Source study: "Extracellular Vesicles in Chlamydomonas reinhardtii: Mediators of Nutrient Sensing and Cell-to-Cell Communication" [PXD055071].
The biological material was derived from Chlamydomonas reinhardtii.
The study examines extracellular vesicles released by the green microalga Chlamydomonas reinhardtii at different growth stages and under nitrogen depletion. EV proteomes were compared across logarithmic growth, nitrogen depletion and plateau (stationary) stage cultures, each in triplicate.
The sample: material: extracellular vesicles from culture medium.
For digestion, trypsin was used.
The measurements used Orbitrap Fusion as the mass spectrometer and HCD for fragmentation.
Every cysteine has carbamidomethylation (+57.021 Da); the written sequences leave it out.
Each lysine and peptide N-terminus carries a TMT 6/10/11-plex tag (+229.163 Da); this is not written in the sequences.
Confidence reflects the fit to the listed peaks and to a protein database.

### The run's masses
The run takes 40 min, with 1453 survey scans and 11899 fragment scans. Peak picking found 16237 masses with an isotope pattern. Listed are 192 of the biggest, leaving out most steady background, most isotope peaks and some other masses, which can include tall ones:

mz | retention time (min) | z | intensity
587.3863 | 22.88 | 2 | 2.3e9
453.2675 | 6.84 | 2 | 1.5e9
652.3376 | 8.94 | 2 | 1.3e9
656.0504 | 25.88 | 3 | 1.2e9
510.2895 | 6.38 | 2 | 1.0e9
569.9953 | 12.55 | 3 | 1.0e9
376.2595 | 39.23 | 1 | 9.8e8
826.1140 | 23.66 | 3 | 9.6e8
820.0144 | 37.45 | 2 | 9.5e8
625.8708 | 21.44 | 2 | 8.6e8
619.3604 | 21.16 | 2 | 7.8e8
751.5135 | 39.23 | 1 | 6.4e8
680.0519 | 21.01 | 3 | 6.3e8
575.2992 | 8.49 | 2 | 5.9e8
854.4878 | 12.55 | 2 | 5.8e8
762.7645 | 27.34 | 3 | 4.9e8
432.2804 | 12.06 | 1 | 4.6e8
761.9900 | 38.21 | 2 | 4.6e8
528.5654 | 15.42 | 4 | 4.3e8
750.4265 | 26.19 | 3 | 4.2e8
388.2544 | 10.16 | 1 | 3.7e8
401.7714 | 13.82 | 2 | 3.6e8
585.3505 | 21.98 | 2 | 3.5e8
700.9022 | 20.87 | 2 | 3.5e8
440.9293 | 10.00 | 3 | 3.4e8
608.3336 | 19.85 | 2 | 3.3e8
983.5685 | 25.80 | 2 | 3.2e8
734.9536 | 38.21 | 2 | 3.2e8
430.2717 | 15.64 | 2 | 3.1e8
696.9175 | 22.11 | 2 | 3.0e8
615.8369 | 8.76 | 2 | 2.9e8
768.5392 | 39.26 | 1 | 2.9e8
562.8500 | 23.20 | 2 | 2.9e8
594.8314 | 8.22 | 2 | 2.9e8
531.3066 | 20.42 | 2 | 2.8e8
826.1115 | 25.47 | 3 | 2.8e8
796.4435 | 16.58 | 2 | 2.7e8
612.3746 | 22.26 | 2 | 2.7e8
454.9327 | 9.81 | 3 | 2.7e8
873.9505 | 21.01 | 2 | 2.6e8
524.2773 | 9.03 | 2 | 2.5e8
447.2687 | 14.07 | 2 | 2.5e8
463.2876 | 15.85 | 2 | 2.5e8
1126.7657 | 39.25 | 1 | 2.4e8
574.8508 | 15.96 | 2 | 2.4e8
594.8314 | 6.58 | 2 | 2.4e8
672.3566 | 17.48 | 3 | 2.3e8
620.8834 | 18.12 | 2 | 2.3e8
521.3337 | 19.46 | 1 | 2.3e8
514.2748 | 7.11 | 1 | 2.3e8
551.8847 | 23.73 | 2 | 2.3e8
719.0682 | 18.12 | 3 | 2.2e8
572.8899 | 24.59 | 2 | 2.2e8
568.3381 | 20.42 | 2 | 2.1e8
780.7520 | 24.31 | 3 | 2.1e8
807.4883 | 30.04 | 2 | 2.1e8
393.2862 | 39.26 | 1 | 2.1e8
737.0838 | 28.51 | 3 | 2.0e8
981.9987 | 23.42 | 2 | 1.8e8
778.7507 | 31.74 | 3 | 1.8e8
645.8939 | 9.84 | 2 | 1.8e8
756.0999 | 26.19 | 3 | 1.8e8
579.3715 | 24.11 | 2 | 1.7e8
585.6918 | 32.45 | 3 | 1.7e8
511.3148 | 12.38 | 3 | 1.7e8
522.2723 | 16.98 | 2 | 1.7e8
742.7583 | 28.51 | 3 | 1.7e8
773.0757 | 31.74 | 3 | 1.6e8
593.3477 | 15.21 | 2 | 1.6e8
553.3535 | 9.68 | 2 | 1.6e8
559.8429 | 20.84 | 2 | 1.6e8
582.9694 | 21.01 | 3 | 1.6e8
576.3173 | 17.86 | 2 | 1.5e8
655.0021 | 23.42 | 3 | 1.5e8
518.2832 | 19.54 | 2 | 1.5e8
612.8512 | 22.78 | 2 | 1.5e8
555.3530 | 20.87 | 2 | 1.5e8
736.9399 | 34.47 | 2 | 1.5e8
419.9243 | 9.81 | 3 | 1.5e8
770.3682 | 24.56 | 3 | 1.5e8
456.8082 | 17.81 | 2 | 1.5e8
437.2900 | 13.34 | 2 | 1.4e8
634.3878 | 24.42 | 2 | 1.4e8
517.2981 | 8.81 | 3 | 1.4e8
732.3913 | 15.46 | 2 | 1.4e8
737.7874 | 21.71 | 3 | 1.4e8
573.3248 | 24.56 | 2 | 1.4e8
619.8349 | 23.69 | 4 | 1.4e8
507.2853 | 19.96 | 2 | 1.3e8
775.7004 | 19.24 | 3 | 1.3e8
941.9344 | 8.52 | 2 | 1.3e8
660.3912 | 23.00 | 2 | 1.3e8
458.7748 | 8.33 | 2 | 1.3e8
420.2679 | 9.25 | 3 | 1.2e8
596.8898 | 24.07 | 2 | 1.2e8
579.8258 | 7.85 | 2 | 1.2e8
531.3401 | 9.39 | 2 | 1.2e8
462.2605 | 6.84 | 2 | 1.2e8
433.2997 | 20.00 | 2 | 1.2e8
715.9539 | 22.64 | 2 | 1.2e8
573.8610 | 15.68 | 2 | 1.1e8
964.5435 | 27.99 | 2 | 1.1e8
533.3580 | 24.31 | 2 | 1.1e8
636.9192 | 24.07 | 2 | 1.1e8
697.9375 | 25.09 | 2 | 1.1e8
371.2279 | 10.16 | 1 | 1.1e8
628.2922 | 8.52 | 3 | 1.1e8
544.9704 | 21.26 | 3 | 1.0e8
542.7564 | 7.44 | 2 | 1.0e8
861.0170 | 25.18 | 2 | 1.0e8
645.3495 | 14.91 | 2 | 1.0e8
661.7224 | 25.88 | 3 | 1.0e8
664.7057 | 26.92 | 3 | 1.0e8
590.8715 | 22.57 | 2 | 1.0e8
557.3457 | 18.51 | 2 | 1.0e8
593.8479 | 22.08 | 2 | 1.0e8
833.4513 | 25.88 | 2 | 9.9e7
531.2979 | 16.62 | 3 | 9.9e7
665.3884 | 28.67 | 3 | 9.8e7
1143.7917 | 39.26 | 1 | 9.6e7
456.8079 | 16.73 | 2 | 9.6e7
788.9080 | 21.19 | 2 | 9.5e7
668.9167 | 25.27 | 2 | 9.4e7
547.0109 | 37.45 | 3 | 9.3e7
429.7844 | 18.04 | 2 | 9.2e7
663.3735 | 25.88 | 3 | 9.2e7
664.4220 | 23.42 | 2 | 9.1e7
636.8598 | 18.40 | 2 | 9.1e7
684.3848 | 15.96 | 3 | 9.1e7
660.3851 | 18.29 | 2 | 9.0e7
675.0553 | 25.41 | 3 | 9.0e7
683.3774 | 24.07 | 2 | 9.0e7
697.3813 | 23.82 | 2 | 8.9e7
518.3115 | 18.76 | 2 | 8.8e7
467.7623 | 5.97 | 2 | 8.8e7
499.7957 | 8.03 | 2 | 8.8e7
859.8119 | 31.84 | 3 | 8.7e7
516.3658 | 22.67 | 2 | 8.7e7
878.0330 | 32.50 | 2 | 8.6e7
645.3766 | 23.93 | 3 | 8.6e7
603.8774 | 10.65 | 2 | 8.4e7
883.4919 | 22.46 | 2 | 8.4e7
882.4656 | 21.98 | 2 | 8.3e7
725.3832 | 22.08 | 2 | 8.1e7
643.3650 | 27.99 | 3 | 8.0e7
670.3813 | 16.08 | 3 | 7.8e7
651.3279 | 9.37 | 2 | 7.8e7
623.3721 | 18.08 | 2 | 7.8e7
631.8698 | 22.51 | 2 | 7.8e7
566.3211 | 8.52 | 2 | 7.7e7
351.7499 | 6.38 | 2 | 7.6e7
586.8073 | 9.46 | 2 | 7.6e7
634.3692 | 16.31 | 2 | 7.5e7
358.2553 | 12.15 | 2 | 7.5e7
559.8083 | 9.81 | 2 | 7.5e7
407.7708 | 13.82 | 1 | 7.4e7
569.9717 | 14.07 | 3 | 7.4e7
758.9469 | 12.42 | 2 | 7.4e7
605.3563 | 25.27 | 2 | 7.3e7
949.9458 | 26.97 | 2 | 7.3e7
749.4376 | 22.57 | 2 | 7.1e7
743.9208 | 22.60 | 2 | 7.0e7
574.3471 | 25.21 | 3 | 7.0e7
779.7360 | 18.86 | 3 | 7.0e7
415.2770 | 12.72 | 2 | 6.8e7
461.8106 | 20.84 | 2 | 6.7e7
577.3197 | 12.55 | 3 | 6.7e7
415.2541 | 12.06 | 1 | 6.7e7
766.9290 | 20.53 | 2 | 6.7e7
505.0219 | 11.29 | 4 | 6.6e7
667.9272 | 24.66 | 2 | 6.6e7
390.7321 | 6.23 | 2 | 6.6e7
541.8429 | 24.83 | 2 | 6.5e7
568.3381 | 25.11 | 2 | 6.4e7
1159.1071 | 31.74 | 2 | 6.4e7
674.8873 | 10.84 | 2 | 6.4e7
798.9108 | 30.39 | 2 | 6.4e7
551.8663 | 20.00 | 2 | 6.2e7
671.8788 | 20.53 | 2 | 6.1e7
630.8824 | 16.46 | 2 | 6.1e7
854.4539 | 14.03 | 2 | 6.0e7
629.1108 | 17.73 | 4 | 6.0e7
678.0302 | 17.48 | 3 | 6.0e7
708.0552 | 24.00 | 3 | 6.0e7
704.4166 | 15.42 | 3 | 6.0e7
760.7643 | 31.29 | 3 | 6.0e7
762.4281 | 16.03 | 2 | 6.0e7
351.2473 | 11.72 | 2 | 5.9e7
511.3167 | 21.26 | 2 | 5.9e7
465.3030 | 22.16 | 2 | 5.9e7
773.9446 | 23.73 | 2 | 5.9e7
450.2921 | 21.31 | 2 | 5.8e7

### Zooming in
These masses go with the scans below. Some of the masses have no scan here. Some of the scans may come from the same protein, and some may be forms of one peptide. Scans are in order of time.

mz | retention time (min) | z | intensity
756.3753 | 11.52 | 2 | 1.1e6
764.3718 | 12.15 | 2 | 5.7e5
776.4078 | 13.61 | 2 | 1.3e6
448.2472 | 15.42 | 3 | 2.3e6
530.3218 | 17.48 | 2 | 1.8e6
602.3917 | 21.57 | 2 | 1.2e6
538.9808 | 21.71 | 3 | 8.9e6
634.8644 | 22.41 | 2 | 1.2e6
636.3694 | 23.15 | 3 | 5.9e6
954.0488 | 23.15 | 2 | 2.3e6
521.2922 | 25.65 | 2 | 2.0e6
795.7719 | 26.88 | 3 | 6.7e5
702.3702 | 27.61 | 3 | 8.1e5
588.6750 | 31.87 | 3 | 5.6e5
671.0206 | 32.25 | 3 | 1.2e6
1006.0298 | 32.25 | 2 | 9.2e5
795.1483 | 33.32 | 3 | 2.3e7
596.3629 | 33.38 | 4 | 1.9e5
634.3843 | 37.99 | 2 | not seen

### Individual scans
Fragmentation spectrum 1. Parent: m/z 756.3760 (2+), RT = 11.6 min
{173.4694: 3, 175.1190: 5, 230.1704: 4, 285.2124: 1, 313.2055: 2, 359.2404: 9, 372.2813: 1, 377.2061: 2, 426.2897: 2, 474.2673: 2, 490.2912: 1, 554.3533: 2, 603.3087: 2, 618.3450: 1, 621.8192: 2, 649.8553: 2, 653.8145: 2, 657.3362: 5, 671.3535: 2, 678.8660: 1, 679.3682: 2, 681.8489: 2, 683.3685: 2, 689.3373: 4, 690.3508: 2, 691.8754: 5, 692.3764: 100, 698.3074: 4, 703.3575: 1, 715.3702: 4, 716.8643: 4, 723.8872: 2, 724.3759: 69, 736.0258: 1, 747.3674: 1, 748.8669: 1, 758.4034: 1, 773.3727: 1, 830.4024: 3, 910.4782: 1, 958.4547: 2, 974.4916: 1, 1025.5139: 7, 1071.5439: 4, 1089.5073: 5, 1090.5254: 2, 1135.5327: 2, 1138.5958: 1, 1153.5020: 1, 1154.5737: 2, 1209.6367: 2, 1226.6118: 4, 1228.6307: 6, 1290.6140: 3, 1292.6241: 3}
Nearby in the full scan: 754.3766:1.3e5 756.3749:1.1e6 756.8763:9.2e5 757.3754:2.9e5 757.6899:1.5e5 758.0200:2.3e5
Peptide: M[Oxidation]LQGM[Oxidation]SEDLAR
Reliability: 90%
From: cGMP-dependent protein kinase (CHLRE_16g663200v5, A0A2K3CTP9)
Ion assignments:
724.3759: precursor-CH4SO++
359.2404: y3
1089.5073: b8-CH4SO
175.1190: y1
1071.5439: y10-CH4SO
230.1704: intact tag
830.4024: y8-CH4SO
958.4547: y9-CH4SO
377.2061: b1
474.2673: y4
554.3533: b3-CH4SO
690.3508: y6
1135.5327: y10
426.2897: b2-CH4SO
603.3087: y5
1153.5020: b8
618.3450: b3
747.3674: precursor-H2O++
758.4034: b5-CH4SO
490.2912: b2

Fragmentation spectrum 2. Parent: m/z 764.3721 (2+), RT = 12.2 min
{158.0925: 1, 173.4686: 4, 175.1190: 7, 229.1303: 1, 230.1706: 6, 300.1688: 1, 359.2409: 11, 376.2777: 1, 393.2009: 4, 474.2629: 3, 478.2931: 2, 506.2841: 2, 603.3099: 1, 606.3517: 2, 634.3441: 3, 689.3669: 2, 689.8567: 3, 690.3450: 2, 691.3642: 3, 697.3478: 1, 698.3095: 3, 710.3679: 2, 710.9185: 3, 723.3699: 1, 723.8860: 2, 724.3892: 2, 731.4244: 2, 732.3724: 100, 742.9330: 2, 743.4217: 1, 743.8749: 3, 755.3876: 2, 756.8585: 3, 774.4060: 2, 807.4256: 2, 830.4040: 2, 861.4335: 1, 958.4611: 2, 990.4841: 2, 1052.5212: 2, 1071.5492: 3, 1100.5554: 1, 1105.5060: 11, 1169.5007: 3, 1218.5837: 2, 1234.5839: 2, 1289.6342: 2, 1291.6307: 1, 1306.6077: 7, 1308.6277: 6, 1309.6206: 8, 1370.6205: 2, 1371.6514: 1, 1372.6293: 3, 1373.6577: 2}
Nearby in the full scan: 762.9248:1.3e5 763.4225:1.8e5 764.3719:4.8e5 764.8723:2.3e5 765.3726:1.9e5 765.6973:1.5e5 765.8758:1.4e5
Relative to scan 1, this peptide measures about 15.99 Da heavier. Recurring here: that scan's y1, y3, y4, y5 and y6. Moved by the same mass: that scan's b1 to 393.2009, b2 to 506.2841, b3 to 634.3441, b8 to 1169.5007.
Peptide: M[Dioxidation]LQGM[Oxidation]SEDLAR
Reliability: 90%
From: cGMP-dependent protein kinase (CHLRE_16g663200v5, A0A2K3CTP9)
Ion assignments:
732.3724: precursor-CH4SO++
1105.5060: b8-CH4SO
359.2409: y3
175.1190: y1
230.1706: intact tag
393.2009: b1
634.3441: b3
691.3642: b4
1169.5007: b8
1071.5492: y10-CH4SO
474.2629: y4
506.2841: b2
690.3450: y6
1218.5837: b9-CH4SO
606.3517: a3
774.4060: b5-CH4SO
958.4611: y9-CH4SO
830.4040: y8-CH4SO
478.2931: a2
603.3099: y5
229.1303: y2-NH3
861.4335: b6-CH4SO
158.0925: y1-NH3

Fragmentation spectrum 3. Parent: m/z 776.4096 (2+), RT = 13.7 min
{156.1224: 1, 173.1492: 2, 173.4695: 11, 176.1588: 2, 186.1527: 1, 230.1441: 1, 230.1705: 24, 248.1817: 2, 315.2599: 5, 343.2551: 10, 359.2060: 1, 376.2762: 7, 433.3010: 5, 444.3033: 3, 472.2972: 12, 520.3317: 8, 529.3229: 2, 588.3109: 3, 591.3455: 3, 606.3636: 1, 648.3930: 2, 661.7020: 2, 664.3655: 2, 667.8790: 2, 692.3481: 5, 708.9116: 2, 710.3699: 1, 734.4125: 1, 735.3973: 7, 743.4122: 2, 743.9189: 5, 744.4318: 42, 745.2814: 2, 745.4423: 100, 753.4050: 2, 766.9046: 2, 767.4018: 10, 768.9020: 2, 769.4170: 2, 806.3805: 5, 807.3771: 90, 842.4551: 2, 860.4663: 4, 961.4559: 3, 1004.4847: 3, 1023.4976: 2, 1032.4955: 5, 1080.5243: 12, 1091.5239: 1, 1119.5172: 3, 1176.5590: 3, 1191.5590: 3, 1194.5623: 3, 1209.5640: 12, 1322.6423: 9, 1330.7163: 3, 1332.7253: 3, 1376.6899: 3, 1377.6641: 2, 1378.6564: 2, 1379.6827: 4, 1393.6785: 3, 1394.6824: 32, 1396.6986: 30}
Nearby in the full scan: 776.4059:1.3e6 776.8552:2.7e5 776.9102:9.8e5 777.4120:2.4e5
Peptide: LEGM[Dioxidation]DPGASGK
Reliability: 90%
From: cGMP-dependent protein kinase (CHLRE_16g663200v5, A0A2K3CTP9)
Ion assignments:
745.4423: y6
807.3771: b5
230.1705: intact tag
472.2972: b2
1209.5640: y10
1080.5243: y9
767.4018: precursor-H2O++
343.2551: b1
520.3317: y3
376.2762: y1
433.3010: y2
692.3481: b4
1032.4955: b8
315.2599: a1
860.4663: y7
1176.5590: b10
961.4559: b7
444.3033: a2
1119.5172: b9
1191.5590: y10-H2O
1023.4976: y8
648.3930: y5
842.4551: y7-H2O
529.3229: b3
1091.5239: a9

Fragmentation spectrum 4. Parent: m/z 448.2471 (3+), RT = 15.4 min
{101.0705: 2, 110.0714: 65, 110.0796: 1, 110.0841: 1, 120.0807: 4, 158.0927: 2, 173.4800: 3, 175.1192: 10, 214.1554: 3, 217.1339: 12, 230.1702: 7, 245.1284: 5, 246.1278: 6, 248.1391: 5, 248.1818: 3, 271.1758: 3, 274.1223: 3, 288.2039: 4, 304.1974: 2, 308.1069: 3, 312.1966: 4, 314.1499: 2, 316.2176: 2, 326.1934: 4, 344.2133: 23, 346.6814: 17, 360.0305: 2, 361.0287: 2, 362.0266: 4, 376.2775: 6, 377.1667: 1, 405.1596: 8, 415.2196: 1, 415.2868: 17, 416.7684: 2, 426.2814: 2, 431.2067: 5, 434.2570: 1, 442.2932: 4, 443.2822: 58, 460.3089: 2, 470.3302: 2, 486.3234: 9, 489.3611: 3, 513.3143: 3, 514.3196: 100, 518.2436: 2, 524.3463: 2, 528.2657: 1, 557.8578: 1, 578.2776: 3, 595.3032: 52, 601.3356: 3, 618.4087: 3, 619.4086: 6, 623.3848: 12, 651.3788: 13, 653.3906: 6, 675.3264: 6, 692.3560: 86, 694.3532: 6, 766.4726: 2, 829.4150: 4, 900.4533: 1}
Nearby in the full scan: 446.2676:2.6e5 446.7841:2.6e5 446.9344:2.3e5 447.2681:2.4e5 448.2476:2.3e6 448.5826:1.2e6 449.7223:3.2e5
Peptide: NVAHPFCIR
Reliability: 95%
From: cGMP-dependent protein kinase (CHLRE_16g663200v5, A0A2K3CTP9)
Ion assignments:
514.3196: b3
692.3560: y5
110.0714: immonium H
443.2822: b2
595.3032: y4
344.2133: b1
346.6814: y5++
415.2868: a2
651.3788: b4
623.3848: a4
217.1339: internal PF-CO
175.1192: y1
486.3234: a3
405.1596: internal PFC
230.1702: intact tag
675.3264: y5-NH3
246.1278: internal CI-CO
431.2067: y3-NH3
245.1284: internal PF
326.1934: b4++
829.4150: y6
288.2039: y2
120.0807: immonium F
308.1069: internal FC
578.2776: y4-NH3
274.1223: internal CI
271.1758: y2-NH3
316.2176: a1
158.0927: y1-NH3
518.2436: internal PFCI
900.4533: y7
528.2657: b7++

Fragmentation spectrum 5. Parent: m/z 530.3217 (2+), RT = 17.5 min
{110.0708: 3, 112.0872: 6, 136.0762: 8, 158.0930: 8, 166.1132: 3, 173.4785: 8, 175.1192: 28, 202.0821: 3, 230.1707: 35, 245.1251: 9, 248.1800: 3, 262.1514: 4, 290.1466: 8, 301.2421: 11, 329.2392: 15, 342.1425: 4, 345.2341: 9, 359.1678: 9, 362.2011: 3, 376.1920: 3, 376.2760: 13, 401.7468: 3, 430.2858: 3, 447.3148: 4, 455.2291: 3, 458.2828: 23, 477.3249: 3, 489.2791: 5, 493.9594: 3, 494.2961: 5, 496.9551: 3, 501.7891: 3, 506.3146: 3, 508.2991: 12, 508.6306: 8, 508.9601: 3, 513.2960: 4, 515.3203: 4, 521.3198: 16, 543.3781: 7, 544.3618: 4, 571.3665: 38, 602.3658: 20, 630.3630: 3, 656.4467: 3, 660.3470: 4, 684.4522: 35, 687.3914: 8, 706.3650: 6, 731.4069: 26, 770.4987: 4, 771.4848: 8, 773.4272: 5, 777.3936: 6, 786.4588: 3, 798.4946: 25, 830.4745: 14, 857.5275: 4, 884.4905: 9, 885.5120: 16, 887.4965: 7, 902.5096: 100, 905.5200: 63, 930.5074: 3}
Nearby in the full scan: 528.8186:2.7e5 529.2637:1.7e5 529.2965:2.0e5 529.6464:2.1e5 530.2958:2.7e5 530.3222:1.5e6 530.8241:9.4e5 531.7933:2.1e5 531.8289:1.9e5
Peptide: VELLNSR
Reliability: 90%
Also possible: VELINSR (confidence 10%)
The I/L forms fit the peaks equally well.
From: Uncharacterized protein (CHLRE_09g394917v5, A8J0C2)
Ion assignments (top candidate):
571.3665: b3
684.4522: b4
230.1707: intact tag
175.1192: y1
731.4069: y6
798.4946: b5
458.2828: b2
602.3658: y5
521.3198: precursor-H2O++
329.2392: b1
301.2421: a1
245.1251: y2-NH3
359.1678: y3-NH3
158.0930: y1-NH3
112.0872: immonium R-NH3
489.2791: y4
262.1514: y2
770.4987: a5
376.1920: y3
430.2858: a2
202.0821: internal NS

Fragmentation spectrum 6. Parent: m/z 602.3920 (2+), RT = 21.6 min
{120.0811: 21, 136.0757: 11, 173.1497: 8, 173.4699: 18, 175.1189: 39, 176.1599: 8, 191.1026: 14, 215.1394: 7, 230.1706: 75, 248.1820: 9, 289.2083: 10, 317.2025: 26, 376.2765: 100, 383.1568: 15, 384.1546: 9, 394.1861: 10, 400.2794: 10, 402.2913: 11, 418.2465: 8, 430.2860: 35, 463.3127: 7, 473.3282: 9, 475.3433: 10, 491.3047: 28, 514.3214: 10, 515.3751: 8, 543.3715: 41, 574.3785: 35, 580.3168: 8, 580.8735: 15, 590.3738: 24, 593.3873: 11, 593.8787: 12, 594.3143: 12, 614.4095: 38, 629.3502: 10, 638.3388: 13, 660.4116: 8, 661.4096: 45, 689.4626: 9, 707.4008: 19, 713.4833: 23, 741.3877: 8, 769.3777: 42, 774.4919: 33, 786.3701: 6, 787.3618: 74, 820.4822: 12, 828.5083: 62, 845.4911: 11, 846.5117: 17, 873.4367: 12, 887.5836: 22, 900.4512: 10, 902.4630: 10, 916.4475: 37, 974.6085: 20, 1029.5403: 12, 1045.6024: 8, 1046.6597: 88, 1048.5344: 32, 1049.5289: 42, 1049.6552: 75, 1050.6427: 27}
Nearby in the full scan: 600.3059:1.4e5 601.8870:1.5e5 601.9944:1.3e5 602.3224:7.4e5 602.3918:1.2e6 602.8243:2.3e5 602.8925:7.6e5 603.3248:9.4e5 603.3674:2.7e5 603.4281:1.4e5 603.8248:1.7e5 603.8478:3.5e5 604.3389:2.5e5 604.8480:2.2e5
Peptide: SLLAVDK
Reliability: 99%
From: Uncharacterized protein (CHLRE_09g409350v5, A0A2K3DFI2)
Ion assignments:
376.2765: y1
230.1706: intact tag
828.5083: b6
661.4096: y4
543.3715: b3
614.4095: b4
430.2860: b2
774.4919: y5
491.3047: y2
317.2025: b1
590.3738: y3
713.4833: b5
887.5836: y6
593.8787: precursor-NH3++
593.3873: precursor-H2O++
402.2913: a2
289.2083: a1
515.3751: a3

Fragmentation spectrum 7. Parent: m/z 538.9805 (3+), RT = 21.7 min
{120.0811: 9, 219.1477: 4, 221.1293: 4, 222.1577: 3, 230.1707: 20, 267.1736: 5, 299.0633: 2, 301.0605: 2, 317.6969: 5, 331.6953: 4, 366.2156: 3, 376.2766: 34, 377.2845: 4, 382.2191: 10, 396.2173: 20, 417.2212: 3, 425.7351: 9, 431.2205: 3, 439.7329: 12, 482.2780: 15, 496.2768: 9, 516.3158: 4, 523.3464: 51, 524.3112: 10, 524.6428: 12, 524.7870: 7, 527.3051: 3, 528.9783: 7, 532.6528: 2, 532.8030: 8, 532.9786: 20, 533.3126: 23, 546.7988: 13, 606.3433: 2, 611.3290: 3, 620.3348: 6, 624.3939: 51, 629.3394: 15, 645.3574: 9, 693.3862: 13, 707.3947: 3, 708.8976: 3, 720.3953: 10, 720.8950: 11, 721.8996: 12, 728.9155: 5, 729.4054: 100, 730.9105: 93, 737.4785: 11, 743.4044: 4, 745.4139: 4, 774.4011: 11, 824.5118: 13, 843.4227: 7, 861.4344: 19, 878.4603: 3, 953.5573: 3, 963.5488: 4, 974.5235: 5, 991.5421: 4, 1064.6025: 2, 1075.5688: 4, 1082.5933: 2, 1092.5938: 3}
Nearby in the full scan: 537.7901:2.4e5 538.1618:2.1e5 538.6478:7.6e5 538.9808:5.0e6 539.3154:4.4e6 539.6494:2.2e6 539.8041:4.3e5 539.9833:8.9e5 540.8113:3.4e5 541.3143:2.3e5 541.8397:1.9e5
Peptide: FREESLTFK
Reliability: 99%
From: Uncharacterized protein (CHLRE_09g409350v5, A0A2K3DFI2)
Ion assignments:
624.3939: y3
523.3464: y2
376.2766: y1
533.3126: precursor-H2O+++ M+1
230.1707: intact tag
532.9786: precursor-H2O+++
396.2173: b4++
861.4344: b5-NH3
546.7988: b7++
824.5118: y5
439.7329: b5++
774.4011: b4-NH3
737.4785: y4
645.3574: b3-NH3
120.0811: immonium F
496.2768: b6++
620.3348: b8++
267.1736: b2++
974.5235: b6-NH3
331.6953: b3++
991.5421: b6
516.3158: b2-NH3
963.5488: a6
1075.5688: b7-NH3
431.2205: b5-NH3++
953.5573: y6
1092.5938: b7
878.4603: b5
611.3290: b8-H2O++
1082.5933: y7
1064.6025: a7

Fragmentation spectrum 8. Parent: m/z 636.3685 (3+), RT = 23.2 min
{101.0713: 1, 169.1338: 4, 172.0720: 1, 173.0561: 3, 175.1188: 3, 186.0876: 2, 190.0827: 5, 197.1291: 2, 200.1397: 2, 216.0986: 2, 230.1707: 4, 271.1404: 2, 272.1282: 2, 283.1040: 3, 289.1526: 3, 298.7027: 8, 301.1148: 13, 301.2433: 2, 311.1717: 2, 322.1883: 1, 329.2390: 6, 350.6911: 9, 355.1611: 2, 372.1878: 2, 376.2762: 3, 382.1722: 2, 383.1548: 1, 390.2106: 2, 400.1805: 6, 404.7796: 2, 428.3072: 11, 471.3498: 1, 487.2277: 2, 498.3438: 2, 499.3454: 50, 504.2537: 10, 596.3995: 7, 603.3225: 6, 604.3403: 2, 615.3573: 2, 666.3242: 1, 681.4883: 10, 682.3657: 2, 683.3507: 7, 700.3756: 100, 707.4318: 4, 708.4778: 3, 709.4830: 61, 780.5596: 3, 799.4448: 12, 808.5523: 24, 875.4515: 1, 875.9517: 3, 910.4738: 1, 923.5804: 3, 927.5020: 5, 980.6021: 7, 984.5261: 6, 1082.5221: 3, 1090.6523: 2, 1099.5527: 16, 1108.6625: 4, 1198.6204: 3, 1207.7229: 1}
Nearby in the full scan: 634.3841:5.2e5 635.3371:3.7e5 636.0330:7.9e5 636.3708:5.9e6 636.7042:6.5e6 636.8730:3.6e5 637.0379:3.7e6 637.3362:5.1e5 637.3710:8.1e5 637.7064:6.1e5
Peptide: VVAPIVN[Deamidated]GQVPVNTNR
Reliability: 99%
From: C-type lectin domain-containing protein (CHLRE_12g552300v5, A0A2K3D619)
Ion assignments:
700.3756: y6
709.4830: b5
499.3454: b3
808.5523: b6
1099.5527: y10
301.1148: internal N[Deamidated]GQ
799.4448: y7
428.3072: b2
681.4883: a5
504.2537: y4
350.6911: y6++
980.6021: b8
683.3507: y6-NH3
596.3995: b4
603.3225: y5
984.5261: y9
329.2390: b1
400.1805: internal VN[Deamidated]GQ
927.5020: y8
1108.6625: b9
169.1338: internal VP-CO
230.1707: intact tag
173.0561: internal N[Deamidated]G
780.5596: a6
175.1188: y1
1198.6204: y11
1082.5221: y10-NH3
923.5804: b7
301.2433: a1
197.1291: internal VP
487.2277: y4-NH3
311.1717: internal PVN
1090.6523: b9-H2O
390.2106: y3
186.0876: internal GQ
216.0986: internal NT
682.3657: y6-H2O
101.0713: immonium Q
471.3498: a3
910.4738: y8-NH3
1207.7229: b10

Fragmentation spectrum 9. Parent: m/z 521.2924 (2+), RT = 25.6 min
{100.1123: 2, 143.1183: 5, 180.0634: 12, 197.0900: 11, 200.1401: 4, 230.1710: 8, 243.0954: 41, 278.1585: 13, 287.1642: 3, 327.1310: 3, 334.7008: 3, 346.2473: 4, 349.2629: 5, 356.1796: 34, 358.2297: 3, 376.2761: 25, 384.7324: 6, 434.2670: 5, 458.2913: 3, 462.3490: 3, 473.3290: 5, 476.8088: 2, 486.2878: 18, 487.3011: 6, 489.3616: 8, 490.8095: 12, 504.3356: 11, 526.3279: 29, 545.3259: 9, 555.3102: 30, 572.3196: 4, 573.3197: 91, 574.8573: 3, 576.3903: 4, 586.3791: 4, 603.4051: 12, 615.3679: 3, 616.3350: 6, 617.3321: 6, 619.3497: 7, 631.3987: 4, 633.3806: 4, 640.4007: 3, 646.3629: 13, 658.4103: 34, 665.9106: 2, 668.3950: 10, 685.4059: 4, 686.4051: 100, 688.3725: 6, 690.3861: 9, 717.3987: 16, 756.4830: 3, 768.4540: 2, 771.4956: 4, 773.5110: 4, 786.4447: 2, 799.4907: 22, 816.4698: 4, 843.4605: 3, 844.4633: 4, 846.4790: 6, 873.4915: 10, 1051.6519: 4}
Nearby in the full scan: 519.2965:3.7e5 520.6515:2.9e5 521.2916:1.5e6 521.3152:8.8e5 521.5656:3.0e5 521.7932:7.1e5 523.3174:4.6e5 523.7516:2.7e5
Peptide: no confident match

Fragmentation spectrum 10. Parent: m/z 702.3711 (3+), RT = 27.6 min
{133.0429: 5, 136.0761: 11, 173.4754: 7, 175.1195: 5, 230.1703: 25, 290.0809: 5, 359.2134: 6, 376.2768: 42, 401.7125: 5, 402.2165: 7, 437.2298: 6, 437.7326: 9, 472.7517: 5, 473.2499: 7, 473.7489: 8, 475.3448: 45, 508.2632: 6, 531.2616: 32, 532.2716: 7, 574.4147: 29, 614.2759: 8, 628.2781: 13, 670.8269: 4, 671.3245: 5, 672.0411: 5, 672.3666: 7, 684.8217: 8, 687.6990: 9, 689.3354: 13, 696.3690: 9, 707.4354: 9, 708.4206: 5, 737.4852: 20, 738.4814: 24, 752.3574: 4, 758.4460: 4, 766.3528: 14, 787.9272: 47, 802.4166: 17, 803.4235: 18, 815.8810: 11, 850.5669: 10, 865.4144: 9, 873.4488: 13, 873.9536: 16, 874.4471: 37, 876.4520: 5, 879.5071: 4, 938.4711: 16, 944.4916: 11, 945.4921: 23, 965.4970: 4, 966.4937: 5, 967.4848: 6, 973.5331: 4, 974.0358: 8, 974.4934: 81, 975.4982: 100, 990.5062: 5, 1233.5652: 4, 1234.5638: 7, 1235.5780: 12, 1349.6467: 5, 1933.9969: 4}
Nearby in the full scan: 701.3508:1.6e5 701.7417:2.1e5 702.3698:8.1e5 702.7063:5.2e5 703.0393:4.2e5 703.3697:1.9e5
Peptide: EGDTGLAACELYVVK + a sodium ion in place of a proton (+21.982 Da) (site open)
Reliability: 90%
From: cGMP-dependent protein kinase (CHLRE_16g663200v5, A0A2K3CTP9)
Ion assignments:
787.9272: y12++
475.3448: y2
376.2768: y1
531.2616: b3
574.4147: y3
230.1703: intact tag
737.4852: y4
803.4235: b6 M+1
802.4166: b6
873.9536: y14++
689.3354: b5
873.4488: b7
944.4916: b8
136.0761: immonium Y
850.5669: y5
696.3690: precursor-H2O+++
359.2134: b1
133.0429: immonium C(cam)
671.3245: b5-H2O

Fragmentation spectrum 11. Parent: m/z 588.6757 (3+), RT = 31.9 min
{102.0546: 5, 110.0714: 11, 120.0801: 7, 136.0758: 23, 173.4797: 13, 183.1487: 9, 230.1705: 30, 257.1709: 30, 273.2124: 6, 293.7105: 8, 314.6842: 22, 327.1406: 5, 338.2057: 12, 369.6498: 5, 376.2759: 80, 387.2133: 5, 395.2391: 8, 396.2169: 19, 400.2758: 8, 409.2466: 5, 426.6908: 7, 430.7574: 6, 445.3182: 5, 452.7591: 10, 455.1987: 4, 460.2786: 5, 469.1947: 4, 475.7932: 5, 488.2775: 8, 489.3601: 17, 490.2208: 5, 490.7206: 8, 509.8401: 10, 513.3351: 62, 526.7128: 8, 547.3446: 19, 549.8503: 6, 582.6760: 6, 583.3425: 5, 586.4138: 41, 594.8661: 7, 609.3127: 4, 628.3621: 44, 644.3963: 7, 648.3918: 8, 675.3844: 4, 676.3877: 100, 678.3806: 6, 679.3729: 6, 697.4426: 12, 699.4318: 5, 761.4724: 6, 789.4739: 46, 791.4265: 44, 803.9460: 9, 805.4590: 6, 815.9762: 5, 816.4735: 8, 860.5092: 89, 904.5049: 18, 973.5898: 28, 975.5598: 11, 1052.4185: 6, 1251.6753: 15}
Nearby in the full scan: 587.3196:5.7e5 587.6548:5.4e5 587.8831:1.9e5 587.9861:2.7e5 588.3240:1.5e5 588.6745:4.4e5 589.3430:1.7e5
Peptide: GLFEIALYDHK
Reliability: 99%
From: C-type lectin domain-containing protein (CHLRE_12g552300v5, A0A2K3D619)
Ion assignments:
676.3877: b4
860.5092: b6
376.2759: y1
513.3351: y2
789.4739: b5
628.3621: y3
791.4265: y4
257.1709: y2++
230.1705: intact tag
973.5898: b7
136.0758: immonium Y
314.6842: y3++
396.2169: y4++
547.3446: b3
904.5049: y5
1251.6753: b9
110.0714: immonium H
452.7591: y5++
400.2758: b2
488.2775: y6++
648.3918: a4
120.0801: immonium F
582.6760: precursor-H2O+++
761.4724: a5
387.2133: y4-H2O++
102.0546: immonium E

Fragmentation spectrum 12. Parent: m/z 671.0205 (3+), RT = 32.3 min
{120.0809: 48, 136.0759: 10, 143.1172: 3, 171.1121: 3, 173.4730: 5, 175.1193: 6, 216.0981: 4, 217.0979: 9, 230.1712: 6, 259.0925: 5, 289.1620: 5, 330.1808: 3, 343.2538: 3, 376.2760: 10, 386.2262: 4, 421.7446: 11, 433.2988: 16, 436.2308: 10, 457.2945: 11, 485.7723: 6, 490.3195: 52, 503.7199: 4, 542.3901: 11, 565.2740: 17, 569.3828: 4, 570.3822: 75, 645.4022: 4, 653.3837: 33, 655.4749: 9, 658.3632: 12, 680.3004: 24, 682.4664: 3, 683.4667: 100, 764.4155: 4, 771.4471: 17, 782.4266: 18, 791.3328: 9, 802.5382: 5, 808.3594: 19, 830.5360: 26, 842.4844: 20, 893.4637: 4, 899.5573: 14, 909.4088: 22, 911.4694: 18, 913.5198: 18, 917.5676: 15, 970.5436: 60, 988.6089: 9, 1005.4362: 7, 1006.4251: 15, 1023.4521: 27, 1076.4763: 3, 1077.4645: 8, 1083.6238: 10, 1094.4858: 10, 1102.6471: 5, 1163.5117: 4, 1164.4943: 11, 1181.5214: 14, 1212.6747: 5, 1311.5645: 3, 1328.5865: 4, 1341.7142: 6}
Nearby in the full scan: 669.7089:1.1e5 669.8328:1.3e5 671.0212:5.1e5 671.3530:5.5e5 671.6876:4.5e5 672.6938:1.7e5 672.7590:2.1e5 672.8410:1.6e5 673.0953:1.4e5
Peptide: LGGLLFSANTQDEFNR
Reliability: 99%
From: C-type lectin domain-containing protein (CHLRE_12g552300v5, A0A2K3D619)
Ion assignments:
683.4667: b5
570.3822: b4
120.0809: immonium F
1023.4521: y8
830.5360: b6
680.3004: y5
909.4088: y7
808.3594: y6
565.2740: y4
1006.4251: y8-NH3
917.5676: b7
899.5573: b7-H2O
1181.5214: y10
542.3901: a4
1164.4943: y10-NH3
457.2945: b3
1094.4858: y9
436.2308: y3
988.6089: b8
655.4749: a5
791.3328: y6-NH3
1077.4645: y9-NH3
1005.4362: y8-H2O
175.1193: y1
230.1712: intact tag
289.1620: y2
1102.6471: b9
802.5382: a6
1163.5117: y10-H2O
216.0981: internal NT
503.7199: y8-NH3++
1328.5865: y11
143.1172: internal GL-CO
343.2538: b1
171.1121: internal GL
1311.5645: y11-NH3
1076.4763: y9-H2O

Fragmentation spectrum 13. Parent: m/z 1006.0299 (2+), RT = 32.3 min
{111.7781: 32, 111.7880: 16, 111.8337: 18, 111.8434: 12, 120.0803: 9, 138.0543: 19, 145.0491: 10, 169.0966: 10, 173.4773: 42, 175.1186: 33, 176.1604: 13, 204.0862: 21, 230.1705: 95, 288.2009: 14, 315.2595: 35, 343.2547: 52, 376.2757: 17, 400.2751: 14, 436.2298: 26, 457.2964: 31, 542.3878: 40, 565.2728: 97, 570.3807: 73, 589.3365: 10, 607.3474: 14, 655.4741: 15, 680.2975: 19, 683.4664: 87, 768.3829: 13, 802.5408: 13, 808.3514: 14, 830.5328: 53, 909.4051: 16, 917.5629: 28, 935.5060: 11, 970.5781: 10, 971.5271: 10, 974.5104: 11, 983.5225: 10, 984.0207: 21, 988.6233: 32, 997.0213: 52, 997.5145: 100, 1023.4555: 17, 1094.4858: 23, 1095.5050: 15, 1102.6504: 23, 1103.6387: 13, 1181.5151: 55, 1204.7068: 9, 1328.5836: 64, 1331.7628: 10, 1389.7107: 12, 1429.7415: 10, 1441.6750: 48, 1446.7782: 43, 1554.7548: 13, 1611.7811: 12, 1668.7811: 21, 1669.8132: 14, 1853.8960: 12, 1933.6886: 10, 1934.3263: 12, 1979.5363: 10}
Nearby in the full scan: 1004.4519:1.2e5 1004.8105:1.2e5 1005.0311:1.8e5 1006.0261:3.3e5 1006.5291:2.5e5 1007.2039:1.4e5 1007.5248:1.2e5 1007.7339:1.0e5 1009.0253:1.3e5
The same neutral mass as scan 12, at another charge and at about the same time. Shared peaks include that scan's y4, y5, y6, y7, y8, y9, y10 and y11.
Peptide: LGGLLFSANTQDEFNR
Reliability: 99%
From: C-type lectin domain-containing protein (CHLRE_12g552300v5, A0A2K3D619)
Ion assignments:
997.5145: precursor-NH3++
565.2728: y4
230.1705: intact tag
683.4664: b5
570.3807: b4
1328.5836: y11
1181.5151: y10
830.5328: b6
997.0213: precursor-H2O++
343.2547: b1
1441.6750: y12
1446.7782: b12
542.3878: a4
315.2595: a1
175.1186: y1
457.2964: b3
917.5629: b7
436.2298: y3
1094.4858: y9
1102.6504: b9
1668.7811: y15
680.2975: y5
1023.4555: y8
909.4051: y7
655.4741: a5
808.3514: y6
400.2751: b2
802.5408: a6
1554.7548: y13
1611.7811: y14
1429.7415: b12-NH3
1331.7628: b11
120.0803: immonium F

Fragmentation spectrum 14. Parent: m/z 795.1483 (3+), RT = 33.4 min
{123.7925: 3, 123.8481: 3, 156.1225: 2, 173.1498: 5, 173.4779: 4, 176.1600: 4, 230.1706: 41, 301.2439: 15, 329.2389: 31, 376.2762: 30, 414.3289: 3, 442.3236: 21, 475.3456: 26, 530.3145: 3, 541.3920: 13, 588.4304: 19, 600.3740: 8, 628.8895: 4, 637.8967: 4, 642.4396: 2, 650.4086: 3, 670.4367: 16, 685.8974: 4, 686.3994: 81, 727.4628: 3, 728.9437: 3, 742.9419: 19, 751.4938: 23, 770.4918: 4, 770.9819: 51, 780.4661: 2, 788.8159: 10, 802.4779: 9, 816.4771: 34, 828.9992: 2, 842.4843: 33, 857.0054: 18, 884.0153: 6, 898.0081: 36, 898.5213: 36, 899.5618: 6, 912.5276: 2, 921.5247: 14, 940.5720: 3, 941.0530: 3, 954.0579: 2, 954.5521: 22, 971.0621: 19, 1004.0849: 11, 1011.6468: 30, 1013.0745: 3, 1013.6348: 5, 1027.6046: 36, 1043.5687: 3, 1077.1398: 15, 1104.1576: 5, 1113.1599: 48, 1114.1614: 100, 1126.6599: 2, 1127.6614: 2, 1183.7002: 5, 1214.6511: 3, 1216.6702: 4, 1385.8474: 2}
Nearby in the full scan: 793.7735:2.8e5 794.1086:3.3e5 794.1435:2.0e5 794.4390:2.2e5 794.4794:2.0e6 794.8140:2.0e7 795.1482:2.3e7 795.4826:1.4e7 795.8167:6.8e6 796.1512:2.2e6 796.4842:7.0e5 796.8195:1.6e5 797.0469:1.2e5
Peptide: VIVEGDKGDLFYIVK selected as M+1
Reliability: 99%
From: cGMP-dependent protein kinase (CHLRE_16g663200v5, A0A2K3CTP9)
Ion assignments:
686.3994: b9++
770.9819: y9++
230.1706: intact tag
1027.6046: y14++
898.0081: b12++
816.4771: b11++
842.4843: b6
329.2389: b1
376.2762: y1
1011.6468: y6
475.3456: y2
751.4938: y4
954.5521: b13++
442.3236: b2
971.0621: y13++
742.9419: b10++
588.4304: y3
857.0054: y11++
670.4367: b4
301.2439: a1
921.5247: y12++
541.3920: b3
1004.0849: b14++
788.8159: precursor-H2O+++
600.3740: b7++
1183.7002: y8
628.8895: b8++
414.3289: a2
727.4628: b5
530.3145: internal GDK
642.4396: a4
912.5276: y12-H2O++

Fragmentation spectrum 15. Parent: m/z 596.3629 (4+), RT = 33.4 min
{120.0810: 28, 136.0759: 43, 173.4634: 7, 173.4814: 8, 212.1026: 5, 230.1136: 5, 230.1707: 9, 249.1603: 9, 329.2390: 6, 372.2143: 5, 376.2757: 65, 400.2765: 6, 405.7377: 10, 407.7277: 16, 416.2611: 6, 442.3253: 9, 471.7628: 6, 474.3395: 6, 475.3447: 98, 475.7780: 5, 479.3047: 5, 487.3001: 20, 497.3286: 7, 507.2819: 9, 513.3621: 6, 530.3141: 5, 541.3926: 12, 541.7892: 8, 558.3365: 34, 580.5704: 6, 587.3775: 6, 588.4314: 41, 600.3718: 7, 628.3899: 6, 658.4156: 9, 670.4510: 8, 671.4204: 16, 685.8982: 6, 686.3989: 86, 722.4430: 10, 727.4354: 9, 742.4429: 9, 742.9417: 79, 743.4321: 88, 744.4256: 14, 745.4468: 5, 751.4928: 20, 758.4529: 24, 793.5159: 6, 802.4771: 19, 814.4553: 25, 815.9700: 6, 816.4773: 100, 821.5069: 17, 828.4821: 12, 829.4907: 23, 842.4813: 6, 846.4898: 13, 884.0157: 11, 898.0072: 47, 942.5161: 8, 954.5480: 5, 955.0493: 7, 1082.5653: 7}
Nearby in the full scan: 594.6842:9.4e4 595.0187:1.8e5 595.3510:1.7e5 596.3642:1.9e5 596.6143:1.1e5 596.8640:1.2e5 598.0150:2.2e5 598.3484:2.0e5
Peptide: VIVEGDKGDLFYIVK
Reliability: 99%
From: cGMP-dependent protein kinase (CHLRE_16g663200v5, A0A2K3CTP9)
Ion assignments:
816.4773: b11++
475.3447: y2
686.3989: b9++
742.9417: b10++
376.2757: y1
898.0072: b12++
136.0759: immonium Y
588.4314: y3
120.0810: immonium F
751.4928: y4
541.3926: b3
442.3253: b2
230.1707: intact tag
955.0493: b13++ M+1
600.3718: b7++
329.2390: b1
842.4813: b6
954.5480: b13++
530.3141: internal GDK

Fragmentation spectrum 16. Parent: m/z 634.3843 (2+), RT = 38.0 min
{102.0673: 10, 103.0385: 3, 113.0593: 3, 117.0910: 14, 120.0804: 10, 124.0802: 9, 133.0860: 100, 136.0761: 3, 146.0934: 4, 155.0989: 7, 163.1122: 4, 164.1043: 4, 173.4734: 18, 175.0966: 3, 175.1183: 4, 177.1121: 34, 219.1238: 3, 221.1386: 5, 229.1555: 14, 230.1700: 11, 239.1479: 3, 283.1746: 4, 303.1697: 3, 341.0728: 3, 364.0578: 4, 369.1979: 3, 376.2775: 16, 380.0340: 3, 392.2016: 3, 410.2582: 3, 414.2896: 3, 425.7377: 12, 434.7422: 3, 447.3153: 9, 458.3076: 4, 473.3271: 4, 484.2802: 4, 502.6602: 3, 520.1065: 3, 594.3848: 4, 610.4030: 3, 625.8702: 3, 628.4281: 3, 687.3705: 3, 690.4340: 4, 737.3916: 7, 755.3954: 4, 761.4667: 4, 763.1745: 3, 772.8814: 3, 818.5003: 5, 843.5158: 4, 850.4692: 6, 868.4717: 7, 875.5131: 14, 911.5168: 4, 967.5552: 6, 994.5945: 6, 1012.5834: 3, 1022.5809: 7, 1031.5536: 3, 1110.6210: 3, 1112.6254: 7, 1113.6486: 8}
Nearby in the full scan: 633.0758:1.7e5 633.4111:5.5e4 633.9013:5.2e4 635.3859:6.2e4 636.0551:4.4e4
Peptide: unidentified

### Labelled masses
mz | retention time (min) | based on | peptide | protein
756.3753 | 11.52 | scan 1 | M[Oxidation]LQGM[Oxidation]SEDLAR | cGMP-dependent protein kinase (A0A2K3CTP9)
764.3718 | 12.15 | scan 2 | M[Dioxidation]LQGM[Oxidation]SEDLAR | cGMP-dependent protein kinase (A0A2K3CTP9)
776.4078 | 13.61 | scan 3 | LEGM[Dioxidation]DPGASGK | cGMP-dependent protein kinase (A0A2K3CTP9)
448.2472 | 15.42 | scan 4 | NVAHPFCIR | cGMP-dependent protein kinase (A0A2K3CTP9)
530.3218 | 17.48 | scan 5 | VELLNSR | Uncharacterized protein (A8J0C2)
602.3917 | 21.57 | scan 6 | SLLAVDK | Uncharacterized protein (A0A2K3DFI2)
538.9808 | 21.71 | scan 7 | FREESLTFK | Uncharacterized protein (A0A2K3DFI2)
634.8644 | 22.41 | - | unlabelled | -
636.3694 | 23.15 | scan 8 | VVAPIVN[Deamidated]GQVPVNTNR | C-type lectin domain-containing protein (A0A2K3D619)
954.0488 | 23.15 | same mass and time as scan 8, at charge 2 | VVAPIVN[Deamidated]GQVPVNTNR | C-type lectin domain-containing protein (A0A2K3D619)
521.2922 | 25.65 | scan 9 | unlabelled | -
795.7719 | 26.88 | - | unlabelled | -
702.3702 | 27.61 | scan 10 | EGDTGLAACELYVVK, carrying a sodium ion in place of a proton (+21.982 Da) at an undetermined site | cGMP-dependent protein kinase (A0A2K3CTP9)
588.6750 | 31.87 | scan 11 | GLFEIALYDHK | C-type lectin domain-containing protein (A0A2K3D619)
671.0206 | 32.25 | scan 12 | LGGLLFSANTQDEFNR | C-type lectin domain-containing protein (A0A2K3D619)
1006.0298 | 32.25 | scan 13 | LGGLLFSANTQDEFNR | C-type lectin domain-containing protein (A0A2K3D619)
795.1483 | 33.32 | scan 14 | VIVEGDKGDLFYIVK selected as M+1 | cGMP-dependent protein kinase (A0A2K3CTP9)
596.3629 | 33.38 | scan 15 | VIVEGDKGDLFYIVK | cGMP-dependent protein kinase (A0A2K3CTP9)
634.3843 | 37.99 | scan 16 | unlabelled | -

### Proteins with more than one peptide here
- Scans 1, 2, 3, 4, 10, 14 and 15: 5 peptides of cGMP-dependent protein kinase (CHLRE_16g663200v5, A0A2K3CTP9). These scans cover residues 76-90, 198-212, 346-356, 415-423 and 477-487 of its 707 residues.
- Scans 6 and 7: 2 peptides of Uncharacterized protein (CHLRE_09g409350v5, A0A2K3DFI2). These scans cover residues 271-277 and 334-342 of its 618 residues.
- Scans 8, 11, 12 and 13: 3 peptides of C-type lectin domain-containing protein (CHLRE_12g552300v5, A0A2K3D619). These scans cover residues 178-188 and 578-609 of its 701 residues.